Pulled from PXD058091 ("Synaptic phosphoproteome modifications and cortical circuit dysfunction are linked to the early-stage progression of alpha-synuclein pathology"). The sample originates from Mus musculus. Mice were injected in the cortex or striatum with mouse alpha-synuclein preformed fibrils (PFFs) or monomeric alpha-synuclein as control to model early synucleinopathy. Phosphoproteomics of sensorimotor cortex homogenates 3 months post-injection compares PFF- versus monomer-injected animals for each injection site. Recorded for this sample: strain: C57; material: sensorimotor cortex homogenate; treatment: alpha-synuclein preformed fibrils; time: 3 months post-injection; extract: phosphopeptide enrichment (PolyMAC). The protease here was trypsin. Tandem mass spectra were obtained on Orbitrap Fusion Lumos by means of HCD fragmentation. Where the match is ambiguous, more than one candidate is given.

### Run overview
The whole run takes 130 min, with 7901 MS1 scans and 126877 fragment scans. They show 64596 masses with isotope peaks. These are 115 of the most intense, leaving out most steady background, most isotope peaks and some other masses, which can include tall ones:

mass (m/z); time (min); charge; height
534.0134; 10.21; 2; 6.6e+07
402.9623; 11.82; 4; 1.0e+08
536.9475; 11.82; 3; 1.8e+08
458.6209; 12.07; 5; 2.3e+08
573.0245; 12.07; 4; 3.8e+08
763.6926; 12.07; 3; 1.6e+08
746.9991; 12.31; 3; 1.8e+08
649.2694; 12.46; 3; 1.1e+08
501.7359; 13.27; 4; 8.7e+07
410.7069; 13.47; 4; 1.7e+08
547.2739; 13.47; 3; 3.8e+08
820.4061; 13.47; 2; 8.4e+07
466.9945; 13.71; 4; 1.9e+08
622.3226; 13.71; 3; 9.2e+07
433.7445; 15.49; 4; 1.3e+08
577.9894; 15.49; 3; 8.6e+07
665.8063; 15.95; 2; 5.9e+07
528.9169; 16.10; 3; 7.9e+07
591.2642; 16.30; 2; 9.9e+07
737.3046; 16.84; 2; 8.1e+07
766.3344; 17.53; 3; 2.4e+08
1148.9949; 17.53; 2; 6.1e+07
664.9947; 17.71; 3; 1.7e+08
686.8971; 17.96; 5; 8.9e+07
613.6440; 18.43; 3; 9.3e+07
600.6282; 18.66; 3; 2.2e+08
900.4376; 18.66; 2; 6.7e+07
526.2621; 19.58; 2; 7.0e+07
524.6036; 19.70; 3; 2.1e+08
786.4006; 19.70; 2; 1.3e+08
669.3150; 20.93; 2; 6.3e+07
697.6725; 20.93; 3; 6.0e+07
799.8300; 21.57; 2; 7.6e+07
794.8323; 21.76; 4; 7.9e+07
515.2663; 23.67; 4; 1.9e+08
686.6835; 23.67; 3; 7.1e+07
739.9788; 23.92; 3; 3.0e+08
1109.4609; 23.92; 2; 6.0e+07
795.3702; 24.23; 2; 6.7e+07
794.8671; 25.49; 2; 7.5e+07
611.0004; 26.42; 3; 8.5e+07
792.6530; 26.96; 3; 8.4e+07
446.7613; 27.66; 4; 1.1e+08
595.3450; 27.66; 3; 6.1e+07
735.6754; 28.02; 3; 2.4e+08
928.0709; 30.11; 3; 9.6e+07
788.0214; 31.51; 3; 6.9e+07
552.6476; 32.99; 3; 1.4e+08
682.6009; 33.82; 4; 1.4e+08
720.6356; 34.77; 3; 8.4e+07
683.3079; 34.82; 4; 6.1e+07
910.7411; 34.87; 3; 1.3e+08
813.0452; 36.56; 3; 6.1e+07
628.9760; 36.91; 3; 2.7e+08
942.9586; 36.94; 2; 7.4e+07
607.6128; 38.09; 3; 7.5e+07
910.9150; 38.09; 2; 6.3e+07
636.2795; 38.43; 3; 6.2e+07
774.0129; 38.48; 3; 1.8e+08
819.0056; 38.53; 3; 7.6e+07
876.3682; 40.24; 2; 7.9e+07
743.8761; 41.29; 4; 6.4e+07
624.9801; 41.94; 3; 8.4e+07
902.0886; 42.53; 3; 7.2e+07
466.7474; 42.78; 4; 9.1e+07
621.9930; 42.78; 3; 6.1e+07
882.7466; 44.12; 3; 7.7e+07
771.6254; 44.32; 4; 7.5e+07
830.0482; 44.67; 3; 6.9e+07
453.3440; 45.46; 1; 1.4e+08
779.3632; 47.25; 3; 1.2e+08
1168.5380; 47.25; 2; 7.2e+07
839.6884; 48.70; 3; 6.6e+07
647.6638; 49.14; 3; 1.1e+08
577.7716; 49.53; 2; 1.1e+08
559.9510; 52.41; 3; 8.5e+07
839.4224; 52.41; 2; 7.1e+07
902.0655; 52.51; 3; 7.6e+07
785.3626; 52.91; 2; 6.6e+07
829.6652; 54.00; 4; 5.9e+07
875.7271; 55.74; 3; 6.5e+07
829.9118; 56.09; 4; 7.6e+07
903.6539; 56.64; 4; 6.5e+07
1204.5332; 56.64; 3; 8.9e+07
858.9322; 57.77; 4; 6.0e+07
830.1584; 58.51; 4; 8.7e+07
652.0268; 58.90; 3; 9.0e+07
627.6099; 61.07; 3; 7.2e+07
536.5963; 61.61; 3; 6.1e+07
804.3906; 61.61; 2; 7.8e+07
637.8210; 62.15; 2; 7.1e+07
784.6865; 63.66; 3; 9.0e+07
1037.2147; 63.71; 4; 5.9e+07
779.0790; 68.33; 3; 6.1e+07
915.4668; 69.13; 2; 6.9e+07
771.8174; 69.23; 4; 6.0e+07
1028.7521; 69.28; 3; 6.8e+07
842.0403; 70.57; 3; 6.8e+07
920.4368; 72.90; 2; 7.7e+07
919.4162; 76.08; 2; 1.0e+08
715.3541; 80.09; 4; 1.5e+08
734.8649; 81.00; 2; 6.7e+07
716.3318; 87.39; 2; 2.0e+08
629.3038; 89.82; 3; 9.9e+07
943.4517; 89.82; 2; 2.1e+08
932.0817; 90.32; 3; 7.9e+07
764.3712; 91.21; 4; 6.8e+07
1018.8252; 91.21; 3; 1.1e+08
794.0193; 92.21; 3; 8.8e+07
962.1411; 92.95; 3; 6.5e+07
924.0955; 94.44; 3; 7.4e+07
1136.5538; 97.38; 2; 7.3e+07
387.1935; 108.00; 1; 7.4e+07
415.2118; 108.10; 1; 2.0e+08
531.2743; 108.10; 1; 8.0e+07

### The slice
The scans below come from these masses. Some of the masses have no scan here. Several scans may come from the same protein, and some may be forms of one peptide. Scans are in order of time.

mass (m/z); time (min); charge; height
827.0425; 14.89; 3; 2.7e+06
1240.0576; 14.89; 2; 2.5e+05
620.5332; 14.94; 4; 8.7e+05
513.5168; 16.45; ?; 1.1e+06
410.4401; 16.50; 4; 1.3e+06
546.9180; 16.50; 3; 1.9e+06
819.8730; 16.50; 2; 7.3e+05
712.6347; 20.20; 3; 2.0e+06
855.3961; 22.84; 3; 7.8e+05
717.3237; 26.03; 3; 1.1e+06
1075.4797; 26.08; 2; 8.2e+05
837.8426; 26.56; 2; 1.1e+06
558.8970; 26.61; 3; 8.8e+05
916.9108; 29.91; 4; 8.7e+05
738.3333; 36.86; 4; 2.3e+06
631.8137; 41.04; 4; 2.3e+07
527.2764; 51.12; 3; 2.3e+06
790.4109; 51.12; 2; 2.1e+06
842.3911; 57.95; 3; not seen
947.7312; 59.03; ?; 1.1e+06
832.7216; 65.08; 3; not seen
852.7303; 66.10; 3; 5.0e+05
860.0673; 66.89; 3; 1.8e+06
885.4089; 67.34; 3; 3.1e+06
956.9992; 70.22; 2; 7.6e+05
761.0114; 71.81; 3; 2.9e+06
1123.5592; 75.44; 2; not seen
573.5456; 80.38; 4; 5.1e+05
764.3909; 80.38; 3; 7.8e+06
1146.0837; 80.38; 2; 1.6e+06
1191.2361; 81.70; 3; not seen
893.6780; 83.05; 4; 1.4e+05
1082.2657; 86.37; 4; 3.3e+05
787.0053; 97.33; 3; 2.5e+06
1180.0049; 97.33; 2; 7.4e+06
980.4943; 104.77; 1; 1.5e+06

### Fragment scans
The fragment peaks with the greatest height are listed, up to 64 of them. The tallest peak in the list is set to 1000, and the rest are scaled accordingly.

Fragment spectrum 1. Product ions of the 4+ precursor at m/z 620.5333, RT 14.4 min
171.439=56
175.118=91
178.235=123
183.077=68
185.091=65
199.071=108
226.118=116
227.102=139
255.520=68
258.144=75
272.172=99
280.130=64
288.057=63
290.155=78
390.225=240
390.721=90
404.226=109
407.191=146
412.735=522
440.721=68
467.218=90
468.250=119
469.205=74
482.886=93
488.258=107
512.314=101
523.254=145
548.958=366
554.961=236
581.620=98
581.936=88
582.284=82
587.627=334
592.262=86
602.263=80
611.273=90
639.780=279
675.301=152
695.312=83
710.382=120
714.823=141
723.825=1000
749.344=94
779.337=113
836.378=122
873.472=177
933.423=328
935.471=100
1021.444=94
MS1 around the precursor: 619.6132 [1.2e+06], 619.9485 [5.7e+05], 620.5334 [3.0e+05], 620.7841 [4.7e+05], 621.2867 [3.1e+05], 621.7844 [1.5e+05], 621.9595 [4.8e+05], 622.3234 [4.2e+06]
Top hit: KLAAGAES(ph)PQPASGNSPSEDDRSK
Chance of being right: 0.90
Also possible: none
Ion assignments: [(404.23, "b9-H3PO4++"), (467.22, "y8++"), (468.25, "b10-H3PO4++"), (482.89, "y14+++"), (512.31, "b6+"), (639.78, "y12++"), (675.30, "y13++"), (710.38, "b8-H3PO4+"), (714.82, "y14-H2O++"), (723.83, "y14++"), (749.34, "y6+"), (779.34, "y15-NH3++"), (836.38, "y7+"), (933.42, "y8+")]

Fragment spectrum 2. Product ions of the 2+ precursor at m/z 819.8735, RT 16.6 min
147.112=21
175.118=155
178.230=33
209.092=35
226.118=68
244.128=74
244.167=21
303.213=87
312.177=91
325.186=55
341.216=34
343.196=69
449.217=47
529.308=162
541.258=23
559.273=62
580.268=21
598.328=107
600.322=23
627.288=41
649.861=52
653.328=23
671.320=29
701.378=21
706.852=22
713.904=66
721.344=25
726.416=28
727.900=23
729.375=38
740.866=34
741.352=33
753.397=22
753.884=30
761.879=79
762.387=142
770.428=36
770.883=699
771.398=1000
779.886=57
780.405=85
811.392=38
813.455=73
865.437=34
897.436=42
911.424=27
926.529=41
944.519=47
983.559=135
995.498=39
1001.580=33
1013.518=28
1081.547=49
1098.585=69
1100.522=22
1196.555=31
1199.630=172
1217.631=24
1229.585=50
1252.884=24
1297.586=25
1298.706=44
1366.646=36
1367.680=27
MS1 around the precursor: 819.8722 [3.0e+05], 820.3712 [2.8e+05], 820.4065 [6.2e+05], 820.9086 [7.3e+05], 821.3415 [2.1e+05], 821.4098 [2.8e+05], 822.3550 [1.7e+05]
Top hit: KALS(ph)FDNRGEEHR
Chance of being right: 0.99
Also possible: none
Ion assignments: [(175.12, "y1+"), (312.18, "y2+"), (449.22, "y7++"), (529.31, "b5-H3PO4+"), (580.27, "y9++"), (627.29, "b5+"), (671.32, "y11-H3PO4++"), (770.88, "precursor-H3PO4++"), (897.44, "y7+"), (1229.59, "b11-H3PO4+"), (1366.65, "b12-H3PO4+")]

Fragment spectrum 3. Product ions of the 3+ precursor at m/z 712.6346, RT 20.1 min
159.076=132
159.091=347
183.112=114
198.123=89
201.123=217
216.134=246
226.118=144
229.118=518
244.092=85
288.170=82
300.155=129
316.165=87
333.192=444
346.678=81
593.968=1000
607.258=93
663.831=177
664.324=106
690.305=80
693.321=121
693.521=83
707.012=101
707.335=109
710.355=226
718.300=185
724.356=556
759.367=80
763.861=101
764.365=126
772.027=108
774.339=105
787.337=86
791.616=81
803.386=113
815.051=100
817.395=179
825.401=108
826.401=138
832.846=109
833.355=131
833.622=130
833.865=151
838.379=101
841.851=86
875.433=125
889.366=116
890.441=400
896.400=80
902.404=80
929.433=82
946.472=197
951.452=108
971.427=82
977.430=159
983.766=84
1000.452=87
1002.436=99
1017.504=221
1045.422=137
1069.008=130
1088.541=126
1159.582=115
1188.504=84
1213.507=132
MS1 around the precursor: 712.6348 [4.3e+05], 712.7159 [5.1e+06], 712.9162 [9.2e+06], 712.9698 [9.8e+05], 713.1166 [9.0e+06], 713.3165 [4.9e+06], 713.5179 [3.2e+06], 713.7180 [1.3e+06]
Top hit: LAAGAESPQPASGNS(ph)PSEDDR
Chance of being right: 0.55
Also possible: none
Ion assignments: [(607.26, "y12-H3PO4++"), (718.30, "y6+"), (787.34, "y7-H3PO4+"), (825.40, "b9+"), (1045.42, "y10-H3PO4+"), (1213.51, "y12-H3PO4+")]

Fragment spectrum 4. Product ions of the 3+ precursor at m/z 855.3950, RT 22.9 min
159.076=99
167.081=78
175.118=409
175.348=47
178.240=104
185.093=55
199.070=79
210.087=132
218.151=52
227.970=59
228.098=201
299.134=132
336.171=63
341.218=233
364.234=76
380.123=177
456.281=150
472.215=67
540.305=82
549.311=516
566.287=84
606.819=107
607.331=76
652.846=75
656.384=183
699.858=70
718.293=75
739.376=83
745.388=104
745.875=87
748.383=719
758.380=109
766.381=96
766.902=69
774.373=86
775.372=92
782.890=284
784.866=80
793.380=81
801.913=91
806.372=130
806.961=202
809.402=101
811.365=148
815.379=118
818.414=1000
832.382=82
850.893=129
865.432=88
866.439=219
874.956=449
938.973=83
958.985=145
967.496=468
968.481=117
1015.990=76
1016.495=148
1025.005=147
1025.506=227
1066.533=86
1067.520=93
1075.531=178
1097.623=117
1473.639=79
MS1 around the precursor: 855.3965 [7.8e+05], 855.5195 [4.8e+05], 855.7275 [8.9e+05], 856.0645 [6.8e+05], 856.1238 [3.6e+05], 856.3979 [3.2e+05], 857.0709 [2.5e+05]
Top hit: ASSATDGQLAS(ph)PGEN(deam)GEVRPGQAKR
Chance of being right: 0.80
Also possible: none
Ion assignments: [(159.08, "b2+"), (175.12, "y1+"), (228.10, "b3-H2O+"), (299.13, "b4-H2O+"), (456.28, "y8++"), (540.31, "y10-H2O++"), (549.31, "y10++"), (606.82, "y11++"), (656.38, "y6+"), (699.86, "y13++"), (718.29, "b8+"), (739.38, "y14-H2O++"), (748.38, "y14++"), (782.89, "y15-H3PO4++"), (818.41, "y16-H3PO4++"), (874.96, "y17-H3PO4++"), (938.97, "y18-H3PO4++"), (967.50, "y19-H3PO4++"), (1016.50, "y19++"), (1025.01, "y20-H3PO4++"), (1025.51, "y20-H3PO4++ isotope"), (1075.53, "y21-H3PO4++"), (1097.62, "y10+")]

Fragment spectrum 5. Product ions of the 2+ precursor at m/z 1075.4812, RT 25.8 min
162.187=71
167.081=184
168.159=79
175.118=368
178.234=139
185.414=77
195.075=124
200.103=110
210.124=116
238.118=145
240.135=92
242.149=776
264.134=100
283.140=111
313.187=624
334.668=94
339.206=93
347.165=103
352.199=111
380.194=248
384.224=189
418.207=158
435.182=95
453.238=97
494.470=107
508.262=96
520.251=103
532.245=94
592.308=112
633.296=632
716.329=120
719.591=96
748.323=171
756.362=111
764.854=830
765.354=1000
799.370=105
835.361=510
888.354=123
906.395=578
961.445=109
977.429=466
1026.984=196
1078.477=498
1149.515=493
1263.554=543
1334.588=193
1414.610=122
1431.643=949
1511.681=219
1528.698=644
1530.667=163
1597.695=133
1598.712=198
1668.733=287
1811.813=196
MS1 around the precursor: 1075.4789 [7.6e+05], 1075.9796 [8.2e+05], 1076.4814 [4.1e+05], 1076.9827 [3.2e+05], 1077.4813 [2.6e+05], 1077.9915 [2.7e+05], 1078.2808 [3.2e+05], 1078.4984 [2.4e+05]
Top hit: IQAAAS(ph)PPANATAASDTNAGDR
Chance of being right: 0.99
Also possible: none
Ion assignments: [(175.12, "y1+"), (200.10, "int(QA)"), (242.15, "b2+"), (283.14, "int(PAN)"), (313.19, "b3+"), (347.17, "y3+"), (380.19, "int(PPAN)"), (384.22, "b4+"), (418.21, "y4+"), (532.25, "y5+"), (633.30, "y6+"), (716.33, "y15++"), (748.32, "y7+"), (764.85, "y16++"), (765.35, "y16++ isotope"), (799.37, "y17-H3PO4++"), (835.36, "y8+"), (906.40, "y9+"), (977.43, "y10+"), (1078.48, "y11+"), (1149.52, "y12+"), (1263.55, "y13+"), (1334.59, "y14+"), (1414.61, "y15-NH3+"), (1431.64, "y15+"), (1511.68, "y16-NH3+"), (1528.70, "y16+")]

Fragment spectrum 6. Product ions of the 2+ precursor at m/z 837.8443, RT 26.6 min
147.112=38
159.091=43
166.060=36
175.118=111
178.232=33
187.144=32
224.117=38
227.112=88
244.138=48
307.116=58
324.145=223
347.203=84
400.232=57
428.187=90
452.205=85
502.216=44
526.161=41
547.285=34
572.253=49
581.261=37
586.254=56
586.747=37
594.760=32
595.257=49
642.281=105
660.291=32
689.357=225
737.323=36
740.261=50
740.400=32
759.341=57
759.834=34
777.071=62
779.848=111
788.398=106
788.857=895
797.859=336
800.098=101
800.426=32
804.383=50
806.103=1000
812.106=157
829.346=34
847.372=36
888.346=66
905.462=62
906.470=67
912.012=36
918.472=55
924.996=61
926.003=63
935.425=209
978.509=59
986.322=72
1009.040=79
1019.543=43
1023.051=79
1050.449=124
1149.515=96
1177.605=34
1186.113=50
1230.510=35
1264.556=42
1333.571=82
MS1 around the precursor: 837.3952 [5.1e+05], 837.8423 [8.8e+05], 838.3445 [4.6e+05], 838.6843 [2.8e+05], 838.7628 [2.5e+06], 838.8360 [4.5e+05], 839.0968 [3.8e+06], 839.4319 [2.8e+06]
Top hit: SRS(ph)DVDMDAAAEATR
Chance of being right: 0.95
Also possible: none
Ion assignments: [(175.12, "y1+"), (227.11, "b2-NH3+"), (244.14, "b2+"), (347.20, "y3+"), (428.19, "b4-H3PO4+"), (526.16, "b4+"), (547.29, "y5+"), (642.28, "b6-H3PO4+"), (689.36, "y7+"), (740.26, "b6+"), (788.86, "precursor-H3PO4++"), (804.38, "y8+"), (888.35, "b8-H3PO4+"), (935.43, "y9+"), (986.32, "b8+"), (1050.45, "y10+"), (1149.52, "y11+"), (1230.51, "b12-H3PO4+"), (1264.56, "y12+"), (1333.57, "y13-H3PO4+")]

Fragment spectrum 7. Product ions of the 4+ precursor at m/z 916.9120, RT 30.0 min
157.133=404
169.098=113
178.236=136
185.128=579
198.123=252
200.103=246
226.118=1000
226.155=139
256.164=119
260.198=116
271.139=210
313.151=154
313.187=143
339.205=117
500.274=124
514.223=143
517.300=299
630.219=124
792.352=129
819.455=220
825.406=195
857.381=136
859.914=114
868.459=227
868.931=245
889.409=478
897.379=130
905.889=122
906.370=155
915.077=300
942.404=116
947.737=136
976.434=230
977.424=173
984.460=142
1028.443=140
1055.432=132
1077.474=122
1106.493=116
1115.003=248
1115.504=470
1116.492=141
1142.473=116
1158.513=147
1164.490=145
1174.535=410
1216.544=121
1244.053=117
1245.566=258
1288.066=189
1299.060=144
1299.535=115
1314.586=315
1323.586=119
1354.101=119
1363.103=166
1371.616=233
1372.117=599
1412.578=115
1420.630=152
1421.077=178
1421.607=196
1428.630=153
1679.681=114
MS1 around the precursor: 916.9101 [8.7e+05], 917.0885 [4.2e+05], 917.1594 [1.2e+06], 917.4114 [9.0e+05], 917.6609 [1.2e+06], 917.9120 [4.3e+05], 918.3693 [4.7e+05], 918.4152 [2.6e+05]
Top hit: LAAGAESPQPASGNSPSEDDRSKS(ph)APTSPC(cam)DQELK
Chance of being right: 0.90
Also possible: none
Ion assignments: [(157.13, "a2+"), (185.13, "b2+"), (200.10, "int(AAG)"), (256.16, "b3+"), (260.20, "y2+"), (271.14, "int(AAGA)"), (313.15, "int(SPQ)"), (313.19, "b4+"), (500.27, "y4-NH3+"), (514.22, "y13+++"), (517.30, "y4+"), (630.22, "int(PC(cam)DQE)"), (792.35, "y6+"), (825.41, "b9+"), (889.41, "y7+"), (976.43, "y8+"), (1077.47, "y9+"), (1115.00, "y20-H3PO4++"), (1115.50, "y20-H3PO4++ isotope"), (1158.51, "y21-H3PO4++"), (1174.54, "y10+"), (1244.05, "y23-H3PO4++"), (1245.57, "y11+"), (1314.59, "y12-H3PO4+"), (1371.62, "y26-H3PO4++"), (1372.12, "y26-H3PO4++ isotope"), (1412.58, "y12+"), (1420.63, "y26++"), (1428.63, "b29-NH3++")]

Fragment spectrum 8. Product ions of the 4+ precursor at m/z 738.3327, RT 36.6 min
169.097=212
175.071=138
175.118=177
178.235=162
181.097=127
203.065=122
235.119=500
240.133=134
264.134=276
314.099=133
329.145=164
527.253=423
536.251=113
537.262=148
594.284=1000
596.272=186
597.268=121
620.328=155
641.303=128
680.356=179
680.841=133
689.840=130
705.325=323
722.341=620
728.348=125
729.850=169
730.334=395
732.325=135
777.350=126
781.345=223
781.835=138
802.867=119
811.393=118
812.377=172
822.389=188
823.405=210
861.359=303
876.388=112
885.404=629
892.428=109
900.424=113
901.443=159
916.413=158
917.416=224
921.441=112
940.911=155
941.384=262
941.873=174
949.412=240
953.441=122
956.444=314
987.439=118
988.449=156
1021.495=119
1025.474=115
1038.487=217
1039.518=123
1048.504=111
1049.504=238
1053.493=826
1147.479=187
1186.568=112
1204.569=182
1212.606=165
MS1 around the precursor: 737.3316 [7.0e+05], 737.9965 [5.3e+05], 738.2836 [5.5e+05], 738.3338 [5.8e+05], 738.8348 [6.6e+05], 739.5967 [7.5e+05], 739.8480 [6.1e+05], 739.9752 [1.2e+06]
Top hit: HPGDAPVLNHPS(ph)PPGSQEPAYQGSTSSR
Chance of being right: 0.85
Also possible: none
Ion assignments: [(169.10, "int(AP)"), (175.07, "int(SS)"), (175.12, "y1+"), (235.12, "b2+"), (527.25, "y10++"), (537.26, "y5+"), (594.28, "y6+"), (722.34, "y7+"), (777.35, "b15++"), (885.40, "y8+"), (900.42, "b18-H3PO4++"), (901.44, "b9+"), (949.41, "b18++"), (956.44, "y9+"), (1053.49, "y10+")]
Apparently also in the isolation window: DSEC(cam)C(cam)GDQLC(cam)AWGHC(cam)TQK (3+), giving b2+ 203.07, y4+ 536.25, y6+ 730.33, y7+ 916.41, y8+ 987.44, y9+ 1147.48

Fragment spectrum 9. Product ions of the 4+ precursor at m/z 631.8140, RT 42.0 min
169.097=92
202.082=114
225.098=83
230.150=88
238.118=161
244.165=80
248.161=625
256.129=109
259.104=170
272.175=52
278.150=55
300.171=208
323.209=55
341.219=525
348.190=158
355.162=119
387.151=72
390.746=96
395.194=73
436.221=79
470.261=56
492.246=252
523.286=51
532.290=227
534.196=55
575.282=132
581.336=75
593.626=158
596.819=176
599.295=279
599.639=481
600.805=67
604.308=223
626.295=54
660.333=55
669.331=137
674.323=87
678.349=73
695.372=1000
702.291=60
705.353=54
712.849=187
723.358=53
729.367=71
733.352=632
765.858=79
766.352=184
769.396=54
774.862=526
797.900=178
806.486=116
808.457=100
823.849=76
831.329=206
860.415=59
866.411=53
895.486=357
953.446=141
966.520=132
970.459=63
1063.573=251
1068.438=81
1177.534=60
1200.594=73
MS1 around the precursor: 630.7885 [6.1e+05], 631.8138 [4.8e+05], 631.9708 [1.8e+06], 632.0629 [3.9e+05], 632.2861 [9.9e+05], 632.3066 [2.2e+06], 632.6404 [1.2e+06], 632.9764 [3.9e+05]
Top hit: not identified

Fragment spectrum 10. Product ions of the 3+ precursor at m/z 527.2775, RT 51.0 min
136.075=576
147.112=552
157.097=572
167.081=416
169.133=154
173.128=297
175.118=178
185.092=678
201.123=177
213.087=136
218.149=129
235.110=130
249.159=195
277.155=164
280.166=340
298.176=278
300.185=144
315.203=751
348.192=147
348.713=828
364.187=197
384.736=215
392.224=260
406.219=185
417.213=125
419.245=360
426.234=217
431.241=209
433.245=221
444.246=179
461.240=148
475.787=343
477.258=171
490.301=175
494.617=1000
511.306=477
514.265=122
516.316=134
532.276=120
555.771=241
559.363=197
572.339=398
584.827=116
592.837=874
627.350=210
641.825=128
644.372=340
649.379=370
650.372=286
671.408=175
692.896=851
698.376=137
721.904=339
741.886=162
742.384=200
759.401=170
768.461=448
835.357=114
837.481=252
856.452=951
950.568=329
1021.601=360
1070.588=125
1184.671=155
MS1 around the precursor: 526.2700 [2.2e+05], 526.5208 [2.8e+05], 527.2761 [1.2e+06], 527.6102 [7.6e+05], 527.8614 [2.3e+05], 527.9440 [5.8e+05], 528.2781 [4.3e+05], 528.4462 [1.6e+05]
Top hit: PSLYALS(ph)PVKEPAK
Chance of being right: 0.99
Also possible: none
Ion assignments: [(136.08, "immonium Y"), (147.11, "y1+"), (157.10, "a2+"), (167.08, "b2-H2O+"), (185.09, "b2+"), (201.12, "y2-NH3+"), (218.15, "y2+"), (249.16, "int(LY-CO)"), (277.16, "int(LY)"), (280.17, "b3-H2O+"), (298.18, "b3+"), (315.20, "y3+"), (348.19, "int(LYA)"), (364.19, "int(SLY)"), (384.74, "y7++"), (419.25, "y8-H3PO4++"), (426.23, "y4-H2O+"), (433.25, "a4+"), (444.25, "y4+"), (461.24, "b4+"), (475.79, "y9-H3PO4++"), (494.62, "precursor-H3PO4+++"), (511.31, "y10-H3PO4++"), (514.27, "b5-H2O+"), (532.28, "b5+"), (572.34, "y5+"), (592.84, "y11-H3PO4++"), (627.35, "b6-H2O+"), (641.83, "y11++"), (649.38, "y12-H3PO4++"), (671.41, "y6+"), (692.90, "y13-H3PO4++"), (698.38, "y12++"), (741.89, "y13++"), (742.38, "y13++ isotope"), (768.46, "y7+"), (837.48, "y8-H3PO4+"), (950.57, "y9-H3PO4+"), (1021.60, "y10-H3PO4+"), (1184.67, "y11-H3PO4+")]

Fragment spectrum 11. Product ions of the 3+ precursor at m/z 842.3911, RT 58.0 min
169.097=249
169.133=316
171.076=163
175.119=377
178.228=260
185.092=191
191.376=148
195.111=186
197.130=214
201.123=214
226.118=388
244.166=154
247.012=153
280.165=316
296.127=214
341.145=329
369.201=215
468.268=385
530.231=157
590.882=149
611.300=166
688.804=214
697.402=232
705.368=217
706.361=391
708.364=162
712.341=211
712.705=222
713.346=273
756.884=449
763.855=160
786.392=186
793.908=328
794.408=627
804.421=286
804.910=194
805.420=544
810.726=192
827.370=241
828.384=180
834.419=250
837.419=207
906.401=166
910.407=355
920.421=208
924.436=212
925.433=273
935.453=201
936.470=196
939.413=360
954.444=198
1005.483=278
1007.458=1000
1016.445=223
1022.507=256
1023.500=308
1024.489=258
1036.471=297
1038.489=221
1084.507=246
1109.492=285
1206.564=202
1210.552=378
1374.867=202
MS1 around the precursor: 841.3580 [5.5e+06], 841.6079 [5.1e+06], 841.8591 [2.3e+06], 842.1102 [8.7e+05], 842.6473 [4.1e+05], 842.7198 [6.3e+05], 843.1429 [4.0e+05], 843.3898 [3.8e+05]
Top hit: VPHLEEVMSPVTTPT(ph)DEDVGHR
Chance of being right: 0.85
Also possible: none
Ion assignments: [(169.13, "a2+"), (175.12, "y1+"), (197.13, "b2+"), (369.20, "y3+"), (468.27, "y4+"), (705.37, "b6+"), (712.34, "y6+"), (804.42, "b7+"), (827.37, "y7+"), (910.41, "y8-H3PO4+"), (935.45, "b8+"), (1007.46, "y9-H3PO4+"), (1022.51, "b9+")]

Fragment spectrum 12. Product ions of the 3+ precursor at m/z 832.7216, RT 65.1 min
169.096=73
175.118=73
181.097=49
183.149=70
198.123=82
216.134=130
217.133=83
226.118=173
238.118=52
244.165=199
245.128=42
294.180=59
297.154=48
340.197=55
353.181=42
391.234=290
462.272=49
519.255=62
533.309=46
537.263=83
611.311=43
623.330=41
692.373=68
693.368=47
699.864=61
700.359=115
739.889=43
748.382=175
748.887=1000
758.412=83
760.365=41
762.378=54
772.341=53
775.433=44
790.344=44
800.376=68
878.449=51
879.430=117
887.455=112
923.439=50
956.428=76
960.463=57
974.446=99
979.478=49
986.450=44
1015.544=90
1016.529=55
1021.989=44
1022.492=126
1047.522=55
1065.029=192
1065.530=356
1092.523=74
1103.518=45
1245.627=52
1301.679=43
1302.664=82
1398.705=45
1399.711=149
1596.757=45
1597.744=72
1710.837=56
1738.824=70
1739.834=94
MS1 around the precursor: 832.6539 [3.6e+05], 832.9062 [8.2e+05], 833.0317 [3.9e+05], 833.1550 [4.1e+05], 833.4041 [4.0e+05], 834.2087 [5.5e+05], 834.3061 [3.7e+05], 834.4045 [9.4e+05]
Top hit: SKS(ph)APTSPC(cam)DQELKELENNIR
Chance of being right: 0.55
Also possible: S(ph)KSAPTSPC(cam)DQELKELENNIR (prob. 0.15); SKSAPTS(ph)PC(cam)DQELKELENNIR (prob. 0.15)
Ion assignments (top candidate): [(175.12, "y1+"), (198.12, "b2-H2O+"), (216.13, "b2+"), (693.37, "y11++"), (758.41, "y6+"), (879.43, "y14++"), (887.46, "y7+"), (1015.54, "y8+"), (1021.99, "y17++"), (1739.83, "y14-H2O+")]

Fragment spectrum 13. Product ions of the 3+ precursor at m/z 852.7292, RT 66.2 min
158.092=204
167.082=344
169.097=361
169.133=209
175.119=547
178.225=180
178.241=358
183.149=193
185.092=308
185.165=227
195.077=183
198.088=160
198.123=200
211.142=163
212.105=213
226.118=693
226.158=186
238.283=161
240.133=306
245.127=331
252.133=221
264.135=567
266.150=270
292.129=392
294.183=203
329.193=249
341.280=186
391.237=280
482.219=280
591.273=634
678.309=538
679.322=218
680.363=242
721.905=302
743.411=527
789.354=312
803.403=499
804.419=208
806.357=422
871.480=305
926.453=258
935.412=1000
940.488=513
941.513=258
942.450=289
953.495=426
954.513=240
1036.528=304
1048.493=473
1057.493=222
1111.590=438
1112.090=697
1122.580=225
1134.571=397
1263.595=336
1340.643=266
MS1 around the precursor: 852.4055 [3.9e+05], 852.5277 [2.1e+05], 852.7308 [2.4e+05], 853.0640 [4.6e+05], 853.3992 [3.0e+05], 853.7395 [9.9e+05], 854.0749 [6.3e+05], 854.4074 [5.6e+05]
Top hit: TARPFGIQS(ph)PGTSQIEQSPMMGR
Chance of being right: 0.95
Also possible: none
Ion assignments: [(158.09, "y1-NH3+"), (175.12, "y1+"), (329.19, "b3+"), (591.27, "y5+"), (678.31, "y6+"), (743.41, "b7+"), (806.36, "y7+"), (871.48, "b8+"), (935.41, "y8+"), (940.49, "b9-H3PO4+"), (1048.49, "y9+"), (1263.60, "y11+")]

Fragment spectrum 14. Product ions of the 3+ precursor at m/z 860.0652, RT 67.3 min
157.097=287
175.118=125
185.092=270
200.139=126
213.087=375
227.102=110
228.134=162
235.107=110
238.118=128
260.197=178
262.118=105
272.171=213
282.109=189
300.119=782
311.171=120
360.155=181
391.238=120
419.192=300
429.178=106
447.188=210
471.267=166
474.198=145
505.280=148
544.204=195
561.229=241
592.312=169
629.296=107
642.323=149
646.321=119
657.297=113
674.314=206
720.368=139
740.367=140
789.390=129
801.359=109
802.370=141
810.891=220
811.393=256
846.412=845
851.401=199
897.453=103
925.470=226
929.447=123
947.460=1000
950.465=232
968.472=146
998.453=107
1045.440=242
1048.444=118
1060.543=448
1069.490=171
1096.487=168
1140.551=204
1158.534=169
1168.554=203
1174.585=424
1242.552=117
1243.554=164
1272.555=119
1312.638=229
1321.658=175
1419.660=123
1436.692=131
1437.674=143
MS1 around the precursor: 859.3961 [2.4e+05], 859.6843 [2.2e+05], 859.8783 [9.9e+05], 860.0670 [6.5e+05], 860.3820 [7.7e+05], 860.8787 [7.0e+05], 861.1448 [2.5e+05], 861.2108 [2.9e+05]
Top hit: DRASPAAAEEAVPEWASC(cam)LKS(ph)PR
Chance of being right: 0.75
Also possible: DRASPAAAEEAVPEWAS(ph)C(cam)LKSPR (prob. 0.15)
Ion assignments (top candidate): [(175.12, "y1+"), (272.17, "y2+"), (740.37, "b8+"), (851.40, "b9-H2O+"), (998.45, "b10+"), (1069.49, "b11+"), (1168.55, "b12+"), (1312.64, "y11-H3PO4+")]

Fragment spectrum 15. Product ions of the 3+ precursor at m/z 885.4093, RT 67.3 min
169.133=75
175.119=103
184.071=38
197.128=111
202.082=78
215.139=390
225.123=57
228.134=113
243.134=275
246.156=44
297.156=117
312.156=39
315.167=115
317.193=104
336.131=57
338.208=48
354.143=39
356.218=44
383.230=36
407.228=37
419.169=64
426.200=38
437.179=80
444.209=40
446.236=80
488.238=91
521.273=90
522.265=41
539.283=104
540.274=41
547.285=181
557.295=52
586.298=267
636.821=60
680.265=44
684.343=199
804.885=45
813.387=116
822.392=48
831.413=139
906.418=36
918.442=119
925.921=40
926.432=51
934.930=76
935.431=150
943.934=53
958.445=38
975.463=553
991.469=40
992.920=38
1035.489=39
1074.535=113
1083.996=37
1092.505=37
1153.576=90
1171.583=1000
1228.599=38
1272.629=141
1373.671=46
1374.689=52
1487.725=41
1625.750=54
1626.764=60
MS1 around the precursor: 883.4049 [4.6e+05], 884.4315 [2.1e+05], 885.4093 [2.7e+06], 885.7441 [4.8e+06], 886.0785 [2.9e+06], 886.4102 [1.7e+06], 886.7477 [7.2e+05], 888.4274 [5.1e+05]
Top hit: ELLNSLGGES(ph)SGGTTPVGSFHTEAAR
Chance of being right: 0.55
Also possible: ELLNSLGGESS(ph)GGTTPVGSFHTEAAR (prob. 0.45)
Ion assignments (top candidate): [(169.13, "int(PV-CO)"), (175.12, "y1+"), (184.07, "int(NS-H2O)"), (197.13, "int(PV)"), (202.08, "int(NS)"), (215.14, "a2+"), (225.12, "b2-H2O+"), (228.13, "int(LN)"), (243.13, "b2+"), (246.16, "y2+"), (297.16, "int(LNS-H2O)"), (315.17, "int(LNS)"), (317.19, "y3+"), (338.21, "b3-H2O+"), (356.22, "b3+"), (446.24, "y4+"), (488.24, "y9++"), (539.28, "b5-H2O+"), (547.29, "y5+"), (557.30, "b5+"), (586.30, "y11++"), (636.82, "y12++"), (684.34, "y6+"), (822.39, "y17-H3PO4++"), (831.41, "y7+"), (918.44, "y8+"), (943.93, "y20-H3PO4++"), (958.45, "y9-NH3+"), (975.46, "y9+"), (992.92, "y20++"), (1074.54, "y10+"), (1153.58, "y11-H2O+"), (1171.58, "y11+"), (1272.63, "y12+"), (1373.67, "y13+"), (1487.73, "y15+")]

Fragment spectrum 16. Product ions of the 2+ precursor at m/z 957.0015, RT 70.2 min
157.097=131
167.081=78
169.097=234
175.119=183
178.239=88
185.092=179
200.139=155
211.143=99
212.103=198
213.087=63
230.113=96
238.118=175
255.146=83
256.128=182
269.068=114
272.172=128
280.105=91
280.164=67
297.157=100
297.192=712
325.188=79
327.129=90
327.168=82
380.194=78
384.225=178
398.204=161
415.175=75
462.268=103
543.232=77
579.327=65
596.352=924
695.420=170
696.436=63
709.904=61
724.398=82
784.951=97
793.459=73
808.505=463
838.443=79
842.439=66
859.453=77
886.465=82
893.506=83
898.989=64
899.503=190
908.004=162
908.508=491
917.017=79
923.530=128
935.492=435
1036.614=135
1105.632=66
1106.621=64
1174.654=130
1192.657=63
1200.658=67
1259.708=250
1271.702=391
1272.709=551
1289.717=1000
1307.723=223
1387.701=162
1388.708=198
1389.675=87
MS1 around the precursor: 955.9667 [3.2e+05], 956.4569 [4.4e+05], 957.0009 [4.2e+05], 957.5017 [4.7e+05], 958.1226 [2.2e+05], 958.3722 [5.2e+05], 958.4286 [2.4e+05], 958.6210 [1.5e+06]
Top hit: AASPAKPSS(ph)LDLVPNLPR
Chance of being right: 0.75
Also possible: AASPAKPS(ph)SLDLVPNLPR (prob. 0.20)
Ion assignments (top candidate): [(175.12, "y1+"), (212.10, "b3-H2O+"), (230.11, "b3+"), (238.12, "int(ASP-H2O)"), (255.15, "y2-NH3+"), (256.13, "int(ASP)"), (272.17, "y2+"), (297.19, "int(PAK)"), (325.19, "int(PNL)"), (327.17, "b4+"), (380.19, "b5-H2O+"), (384.23, "int(SPAK)"), (398.20, "b5+"), (579.33, "y5-NH3+"), (596.35, "y5+"), (695.42, "y6+"), (793.46, "y15-H3PO4++"), (808.51, "y7+"), (842.44, "y15++"), (908.00, "precursor-H3PO4++"), (923.53, "y8+"), (1036.61, "y9+"), (1105.63, "y10-H3PO4+"), (1192.66, "y11-H3PO4+"), (1289.72, "y12-H3PO4+"), (1387.70, "y12+"), (1388.71, "y12+ isotope")]

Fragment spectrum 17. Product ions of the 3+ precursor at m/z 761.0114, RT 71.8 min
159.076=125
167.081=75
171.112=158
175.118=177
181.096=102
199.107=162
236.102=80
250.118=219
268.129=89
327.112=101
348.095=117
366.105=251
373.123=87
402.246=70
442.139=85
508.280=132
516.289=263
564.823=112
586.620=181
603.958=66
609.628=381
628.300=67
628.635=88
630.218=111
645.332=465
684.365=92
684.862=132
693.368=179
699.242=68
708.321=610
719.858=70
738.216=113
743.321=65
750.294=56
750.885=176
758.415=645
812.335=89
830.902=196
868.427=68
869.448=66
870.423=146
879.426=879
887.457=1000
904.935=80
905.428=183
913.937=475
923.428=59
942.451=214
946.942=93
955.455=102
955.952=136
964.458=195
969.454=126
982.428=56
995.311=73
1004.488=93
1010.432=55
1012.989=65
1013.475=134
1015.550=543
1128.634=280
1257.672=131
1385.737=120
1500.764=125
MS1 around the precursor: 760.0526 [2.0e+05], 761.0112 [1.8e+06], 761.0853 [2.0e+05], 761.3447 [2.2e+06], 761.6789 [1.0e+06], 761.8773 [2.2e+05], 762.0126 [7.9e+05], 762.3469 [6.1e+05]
Top hit: SAPTS(ph)PC(cam)DQELKELENNIR
Chance of being right: 0.98
Also possible: none
Ion assignments: [(159.08, "b2+"), (171.11, "int(PT-CO)"), (175.12, "y1+"), (181.10, "int(PT-H2O)"), (199.11, "int(PT)"), (348.10, "int(PTS(ph)-H2O)"), (366.11, "int(PTS(ph))"), (402.25, "y3+"), (508.28, "y8++"), (516.29, "y4+"), (564.82, "y9++"), (628.30, "y5-NH3+"), (630.22, "int(PC(cam)DQE)"), (645.33, "y5+"), (684.37, "y11-H2O++"), (684.86, "y11-NH3++"), (693.37, "y11++"), (708.32, "y17+++"), (738.22, "int(PTS(ph)PC(cam)D)"), (750.89, "y12++"), (758.42, "y6+"), (830.90, "y13++"), (869.45, "y7-H2O+"), (870.42, "y7-NH3+"), (879.43, "y14++"), (887.46, "y7+"), (913.94, "y15-H3PO4++"), (964.46, "y16-H3PO4++"), (1012.99, "y17-H3PO4++"), (1015.55, "y8+"), (1128.63, "y9+"), (1257.67, "y10+"), (1385.74, "y11+"), (1500.76, "y12+")]

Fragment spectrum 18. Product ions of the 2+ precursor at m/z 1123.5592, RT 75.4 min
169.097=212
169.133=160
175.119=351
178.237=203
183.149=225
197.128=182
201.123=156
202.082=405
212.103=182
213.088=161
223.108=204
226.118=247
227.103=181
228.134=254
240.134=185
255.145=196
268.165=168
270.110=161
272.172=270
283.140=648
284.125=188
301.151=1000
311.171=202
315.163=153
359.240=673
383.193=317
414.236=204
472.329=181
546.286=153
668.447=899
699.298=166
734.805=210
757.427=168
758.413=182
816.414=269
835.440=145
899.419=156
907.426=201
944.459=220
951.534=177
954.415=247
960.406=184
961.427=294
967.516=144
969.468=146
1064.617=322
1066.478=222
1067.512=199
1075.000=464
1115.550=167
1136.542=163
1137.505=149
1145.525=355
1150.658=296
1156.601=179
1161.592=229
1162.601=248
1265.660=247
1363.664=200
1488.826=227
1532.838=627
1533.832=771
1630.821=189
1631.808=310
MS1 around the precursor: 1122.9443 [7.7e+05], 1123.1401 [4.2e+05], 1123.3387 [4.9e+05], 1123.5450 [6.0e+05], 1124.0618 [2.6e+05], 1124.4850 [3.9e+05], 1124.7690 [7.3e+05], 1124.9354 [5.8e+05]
Top hit: NSVLSDPGLDSPQTS(ph)PVILAR
Chance of being right: 0.95
Also possible: none
Ion assignments: [(175.12, "y1+"), (202.08, "b2+"), (268.17, "int(PGL)"), (270.11, "int(DPG)"), (283.14, "b3-H2O+"), (284.13, "b3-NH3+"), (301.15, "b3+"), (359.24, "y3+"), (383.19, "int(DPGL)"), (414.24, "b4+"), (472.33, "y4+"), (668.45, "y6+"), (835.44, "y7+"), (1150.66, "y11-H3PO4+"), (1363.66, "y12+"), (1532.84, "y15-H3PO4+"), (1533.83, "y15-H3PO4+ isotope"), (1630.82, "y15+")]

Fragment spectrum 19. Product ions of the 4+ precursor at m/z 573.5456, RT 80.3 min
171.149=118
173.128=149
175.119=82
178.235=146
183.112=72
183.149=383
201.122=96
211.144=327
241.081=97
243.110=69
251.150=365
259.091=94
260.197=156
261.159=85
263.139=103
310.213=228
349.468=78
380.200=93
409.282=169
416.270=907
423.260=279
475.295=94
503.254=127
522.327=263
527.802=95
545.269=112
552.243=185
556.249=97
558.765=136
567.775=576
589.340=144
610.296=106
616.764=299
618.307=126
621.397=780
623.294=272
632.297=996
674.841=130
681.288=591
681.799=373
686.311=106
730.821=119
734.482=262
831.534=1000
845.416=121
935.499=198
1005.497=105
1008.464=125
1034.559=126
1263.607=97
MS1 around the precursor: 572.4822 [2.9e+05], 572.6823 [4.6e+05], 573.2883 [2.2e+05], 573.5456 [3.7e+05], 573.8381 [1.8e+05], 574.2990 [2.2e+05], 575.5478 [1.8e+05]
Top hit: HLEKVAS(ph)EEEEVPLVVYLK
Chance of being right: 0.99
Also possible: none
Ion assignments: [(183.15, "int(PL-CO)"), (211.14, "int(PL)"), (241.08, "int(EE-H2O)"), (251.15, "b2+"), (259.09, "int(EE)"), (260.20, "y2+"), (263.14, "int(VY)"), (310.21, "int(VPL)"), (409.28, "int(VPLV)"), (416.27, "y7++"), (423.26, "y3+"), (475.30, "int(LVVY)"), (503.25, "b9-H3PO4++"), (522.33, "y4+"), (552.24, "b9++"), (567.78, "b10-H3PO4++"), (589.34, "b5-H2O+"), (616.76, "b10++"), (621.40, "y5+"), (632.30, "b11-H3PO4++"), (681.29, "b11++"), (730.82, "b12++"), (734.48, "y6+"), (831.53, "y7+"), (1005.50, "b9-H3PO4+")]

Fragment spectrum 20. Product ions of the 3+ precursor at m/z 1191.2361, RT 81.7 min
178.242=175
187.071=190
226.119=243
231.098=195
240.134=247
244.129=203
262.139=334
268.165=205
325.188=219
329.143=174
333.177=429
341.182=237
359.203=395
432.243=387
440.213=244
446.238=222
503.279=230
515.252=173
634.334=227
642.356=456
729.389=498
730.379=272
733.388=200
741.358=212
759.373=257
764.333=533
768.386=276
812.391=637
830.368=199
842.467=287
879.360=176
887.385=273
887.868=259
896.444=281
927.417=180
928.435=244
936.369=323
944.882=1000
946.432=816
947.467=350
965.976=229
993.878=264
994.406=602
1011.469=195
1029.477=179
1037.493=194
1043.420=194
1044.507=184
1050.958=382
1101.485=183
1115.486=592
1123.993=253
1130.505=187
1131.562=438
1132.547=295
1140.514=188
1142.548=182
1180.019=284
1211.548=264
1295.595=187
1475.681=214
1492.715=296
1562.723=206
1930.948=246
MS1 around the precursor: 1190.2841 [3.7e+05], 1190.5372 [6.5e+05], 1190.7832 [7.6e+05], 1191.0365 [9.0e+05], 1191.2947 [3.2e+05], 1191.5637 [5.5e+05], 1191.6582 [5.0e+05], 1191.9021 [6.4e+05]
Top hit: SSPGLYT(ph)APVQDSLQPTAVSPTYSSDISPVSPSR
Chance of being right: 0.40
Also possible: SS(ph)PGLYTAPVQDSLQPTAVSPTYSSDISPVSPSR (prob. 0.15); SSPGLYTAPVQDSLQPTAVS(ph)PTYSSDISPVSPSR (prob. 0.15); S(ph)SPGLYTAPVQDSLQPTAVSPTYSSDISPVSPSR (prob. 0.15)
Ion assignments (top candidate): [(244.13, "a3+"), (268.17, "int(PGL)"), (325.19, "int(PVQ)"), (329.14, "b4+"), (359.20, "y3+"), (440.21, "int(PVQD)"), (446.24, "y4+"), (642.36, "y6+"), (729.39, "y7+"), (759.37, "b8-H3PO4+"), (842.47, "y8+"), (936.37, "b9-H2O+"), (965.98, "y19-NH3++"), (1131.56, "y11+"), (1475.68, "y14-NH3+"), (1492.72, "y14+"), (1562.72, "y15-NH3+"), (1930.95, "y19-NH3+")]

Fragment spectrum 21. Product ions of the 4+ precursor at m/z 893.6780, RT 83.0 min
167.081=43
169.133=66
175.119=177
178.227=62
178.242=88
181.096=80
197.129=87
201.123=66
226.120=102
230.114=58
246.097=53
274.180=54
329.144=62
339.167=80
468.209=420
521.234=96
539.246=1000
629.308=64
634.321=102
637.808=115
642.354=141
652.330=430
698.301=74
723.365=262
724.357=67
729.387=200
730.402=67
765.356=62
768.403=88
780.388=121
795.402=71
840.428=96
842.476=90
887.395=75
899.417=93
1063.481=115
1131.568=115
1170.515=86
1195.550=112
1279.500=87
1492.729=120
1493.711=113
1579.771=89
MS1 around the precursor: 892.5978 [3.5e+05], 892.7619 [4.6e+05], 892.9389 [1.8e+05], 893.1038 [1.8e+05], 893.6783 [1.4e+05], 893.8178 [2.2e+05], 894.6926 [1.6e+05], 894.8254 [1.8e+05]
Top hit: SSPGLY(ph)TAPVQDSLQPTAVSPTYSSDISPVSPSR
Chance of being right: 0.35
Also possible: SSPGLYT(ph)APVQDSLQPTAVSPTYSSDISPVSPSR (prob. 0.05); SS(ph)PGLYTAPVQDSLQPTAVSPTYSSDISPVSPSR (prob. 0.05)
Ion assignments (top candidate): [(175.12, "y1+"), (329.14, "b4+"), (642.35, "y6+"), (729.39, "y7+"), (842.48, "y8+"), (1131.57, "y11+"), (1279.50, "b12-NH3+"), (1492.73, "y14+"), (1579.77, "y15+")]

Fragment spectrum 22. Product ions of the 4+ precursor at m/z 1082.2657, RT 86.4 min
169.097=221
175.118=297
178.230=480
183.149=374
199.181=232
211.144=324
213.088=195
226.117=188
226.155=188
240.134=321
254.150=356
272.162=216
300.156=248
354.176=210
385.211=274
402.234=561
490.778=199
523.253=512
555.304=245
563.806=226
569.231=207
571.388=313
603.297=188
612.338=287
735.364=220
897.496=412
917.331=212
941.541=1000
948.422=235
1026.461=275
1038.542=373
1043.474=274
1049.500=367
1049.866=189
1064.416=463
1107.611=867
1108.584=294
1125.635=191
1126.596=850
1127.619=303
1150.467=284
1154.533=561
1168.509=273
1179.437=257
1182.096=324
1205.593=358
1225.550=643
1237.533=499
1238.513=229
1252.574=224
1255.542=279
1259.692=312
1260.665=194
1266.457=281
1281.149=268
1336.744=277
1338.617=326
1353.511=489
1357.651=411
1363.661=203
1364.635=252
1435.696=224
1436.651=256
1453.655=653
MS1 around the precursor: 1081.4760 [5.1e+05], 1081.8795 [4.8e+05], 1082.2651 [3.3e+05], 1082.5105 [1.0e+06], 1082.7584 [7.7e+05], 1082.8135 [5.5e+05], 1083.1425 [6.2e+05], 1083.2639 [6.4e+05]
Top hit: LLEKNEGITQPLPDSPKPMGTDQAIDALSSDFTC(cam)SS(ph)PTGK
Chance of being right: 0.80
Also possible: LLEKNEGITQPLPDSPKPMGTDQAIDALSSDFTC(cam)S(ph)SPTGK (prob. 0.05)
Ion assignments (top candidate): [(199.18, "a2+"), (254.15, "int(GIT-H2O)"), (272.16, "int(GIT)"), (300.16, "int(EGI)"), (385.21, "y4-NH3+"), (402.23, "y4+"), (490.78, "b9-H2O++"), (555.30, "b10-NH3++"), (563.81, "b10++"), (569.23, "y5+"), (612.34, "b11++"), (897.50, "b8+"), (917.33, "y8+"), (1049.87, "b30+++"), (1064.42, "y9+"), (1108.58, "b10-H2O+"), (1126.60, "b10+"), (1168.51, "y11-H3PO4+"), (1179.44, "y10+"), (1255.54, "y12-H3PO4+"), (1266.46, "y11+"), (1281.15, "b24++"), (1336.74, "b12+"), (1353.51, "y12+")]

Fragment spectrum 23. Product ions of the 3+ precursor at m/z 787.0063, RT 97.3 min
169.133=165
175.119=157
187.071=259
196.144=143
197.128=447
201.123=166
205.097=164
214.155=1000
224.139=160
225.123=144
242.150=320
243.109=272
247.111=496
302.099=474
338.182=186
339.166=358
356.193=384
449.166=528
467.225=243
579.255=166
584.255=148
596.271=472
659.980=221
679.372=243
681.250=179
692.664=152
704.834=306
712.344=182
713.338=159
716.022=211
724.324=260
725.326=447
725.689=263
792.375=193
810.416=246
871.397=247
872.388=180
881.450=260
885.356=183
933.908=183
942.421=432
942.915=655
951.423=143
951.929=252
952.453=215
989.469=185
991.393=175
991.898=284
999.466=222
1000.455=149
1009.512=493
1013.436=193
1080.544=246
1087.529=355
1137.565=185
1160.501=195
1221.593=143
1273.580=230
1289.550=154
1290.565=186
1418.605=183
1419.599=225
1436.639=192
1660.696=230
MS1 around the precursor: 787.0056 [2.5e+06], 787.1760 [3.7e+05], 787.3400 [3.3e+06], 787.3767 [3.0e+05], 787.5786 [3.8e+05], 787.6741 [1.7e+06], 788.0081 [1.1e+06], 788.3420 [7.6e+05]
Top hit: QINQEEFKGFS(ph)YFGEDLMP
Chance of being right: 0.85
Also possible: none
Ion assignments: [(214.16, "a2+"), (224.14, "b2-H2O+"), (225.12, "b2-NH3+"), (242.15, "b2+"), (247.11, "y2+"), (302.10, "int(GED)"), (338.18, "b3-H2O+"), (339.17, "b3-NH3+"), (356.19, "b3+"), (449.17, "int(FGED)"), (467.23, "b4-NH3+"), (596.27, "b5-NH3+"), (724.32, "b6-H2O+"), (871.40, "b7-H2O+"), (872.39, "b7-NH3+"), (933.91, "b15-H2O++"), (951.42, "b16-H3PO4++"), (951.93, "b16-H3PO4++ isotope"), (991.39, "b16-H2O++"), (991.90, "b16-NH3++"), (1000.46, "b8-NH3+"), (1221.59, "b10+")]
Apparently also in the isolation window: IRDEDKESTFGYVHGVSGPVVTAC(cam)DMAGAAMYELVR (5+), giving y1+ 175.12, y6+ 810.42, y7+ 881.45, y9+ 1009.51, y10+ 1080.54

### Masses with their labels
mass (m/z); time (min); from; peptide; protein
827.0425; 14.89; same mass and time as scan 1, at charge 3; KLAAGAES(ph)PQPASGNSPSEDDRSK; Prkce
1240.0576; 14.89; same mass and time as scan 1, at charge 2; KLAAGAES(ph)PQPASGNSPSEDDRSK; Prkce
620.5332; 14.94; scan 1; KLAAGAES(ph)PQPASGNSPSEDDRSK; Prkce
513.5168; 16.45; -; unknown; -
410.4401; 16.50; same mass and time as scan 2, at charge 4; KALS(ph)FDNRGEEHR; Prkce
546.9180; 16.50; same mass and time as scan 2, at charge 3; KALS(ph)FDNRGEEHR; Prkce
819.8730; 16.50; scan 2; KALS(ph)FDNRGEEHR; Prkce
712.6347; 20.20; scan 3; LAAGAESPQPASGNS(ph)PSEDDR (uncertain); Prkce, if the peptide is right
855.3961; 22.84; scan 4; ASSATDGQLAS(ph)PGEN(deam)GEVRPGQAKR (uncertain); Prkce, if the peptide is right
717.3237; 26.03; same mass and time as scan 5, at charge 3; IQAAAS(ph)PPANATAASDTNAGDR; Gsk3b
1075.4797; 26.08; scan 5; IQAAAS(ph)PPANATAASDTNAGDR; Gsk3b
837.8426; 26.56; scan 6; SRS(ph)DVDMDAAAEATR; Arhgef11
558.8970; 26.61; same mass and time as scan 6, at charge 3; SRS(ph)DVDMDAAAEATR; Arhgef11
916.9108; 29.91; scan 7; LAAGAESPQPASGNSPSEDDRSKS(ph)APTSPC(cam)DQELK; Prkce
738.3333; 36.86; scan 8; HPGDAPVLNHPS(ph)PPGSQEPAYQGSTSSR; Arhgef11
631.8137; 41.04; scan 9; unknown; -
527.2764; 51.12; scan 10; PSLYALS(ph)PVKEPAK; Synpo
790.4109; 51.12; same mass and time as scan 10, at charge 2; PSLYALS(ph)PVKEPAK; Synpo
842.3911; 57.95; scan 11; VPHLEEVMSPVTTPT(ph)DEDVGHR; Gramd1b
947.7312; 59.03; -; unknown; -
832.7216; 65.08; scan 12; SKS(ph)APTSPC(cam)DQELKELENNIR (site uncertain); Prkce
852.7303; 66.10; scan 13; TARPFGIQS(ph)PGTSQIEQSPMMGR; Synpo
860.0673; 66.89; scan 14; DRASPAAAEEAVPEWASC(cam)LKS(ph)PR (site uncertain); Synpo
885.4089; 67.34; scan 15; ELLNSLGGES(ph)SGGTTPVGSFHTEAAR (site uncertain); Arhgef11
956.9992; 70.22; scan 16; AASPAKPSS(ph)LDLVPNLPR (site uncertain); Synpo
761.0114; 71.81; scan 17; SAPTS(ph)PC(cam)DQELKELENNIR; Prkce
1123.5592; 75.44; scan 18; NSVLSDPGLDSPQTS(ph)PVILAR; Arhgef11
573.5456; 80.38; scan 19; HLEKVAS(ph)EEEEVPLVVYLK; Synpo
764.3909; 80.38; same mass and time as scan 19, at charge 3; HLEKVAS(ph)EEEEVPLVVYLK; Synpo
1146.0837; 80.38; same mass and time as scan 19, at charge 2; HLEKVAS(ph)EEEEVPLVVYLK; Synpo
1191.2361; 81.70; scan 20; SSPGLYT(ph)APVQDSLQPTAVSPTYSSDISPVSPSR (site uncertain); Synpo
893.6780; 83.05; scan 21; SSPGLY(ph)TAPVQDSLQPTAVSPTYSSDISPVSPSR (only a guess); Synpo, if the peptide is right
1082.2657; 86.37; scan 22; LLEKNEGITQPLPDSPKPMGTDQAIDALSSDFTC(cam)SS(ph)PTGK (site uncertain); Cast
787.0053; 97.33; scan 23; QINQEEFKGFS(ph)YFGEDLMP; Prkce
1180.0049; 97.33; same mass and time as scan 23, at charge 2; QINQEEFKGFS(ph)YFGEDLMP; Prkce
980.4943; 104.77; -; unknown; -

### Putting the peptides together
- Scans 1, 2, 7, 12, 17 and 23: 6 peptides of Protein kinase C epsilon type (Prkce, P16054). These scans cover residues 322-377 and 719-737 of its 737 residues. Scans 3 and 4 may belong here too.
- Scans 6, 8, 15 and 18: 4 peptides of Rho guanine nucleotide exchange factor 11 (Arhgef11, Q68FM7). These scans cover residues 281-301, 663-677, 1114-1141 and 1478-1503 of its 1552 residues.
- Scans 10, 13, 14, 16, 19 and 20: 6 peptides of Synaptopodin (Synpo, Q8CC35). These scans cover residues 252-270, 471-493, 669-691, 799-812, 831-848 and 863-896 of its 929 residues. Scan 21 may belong here too.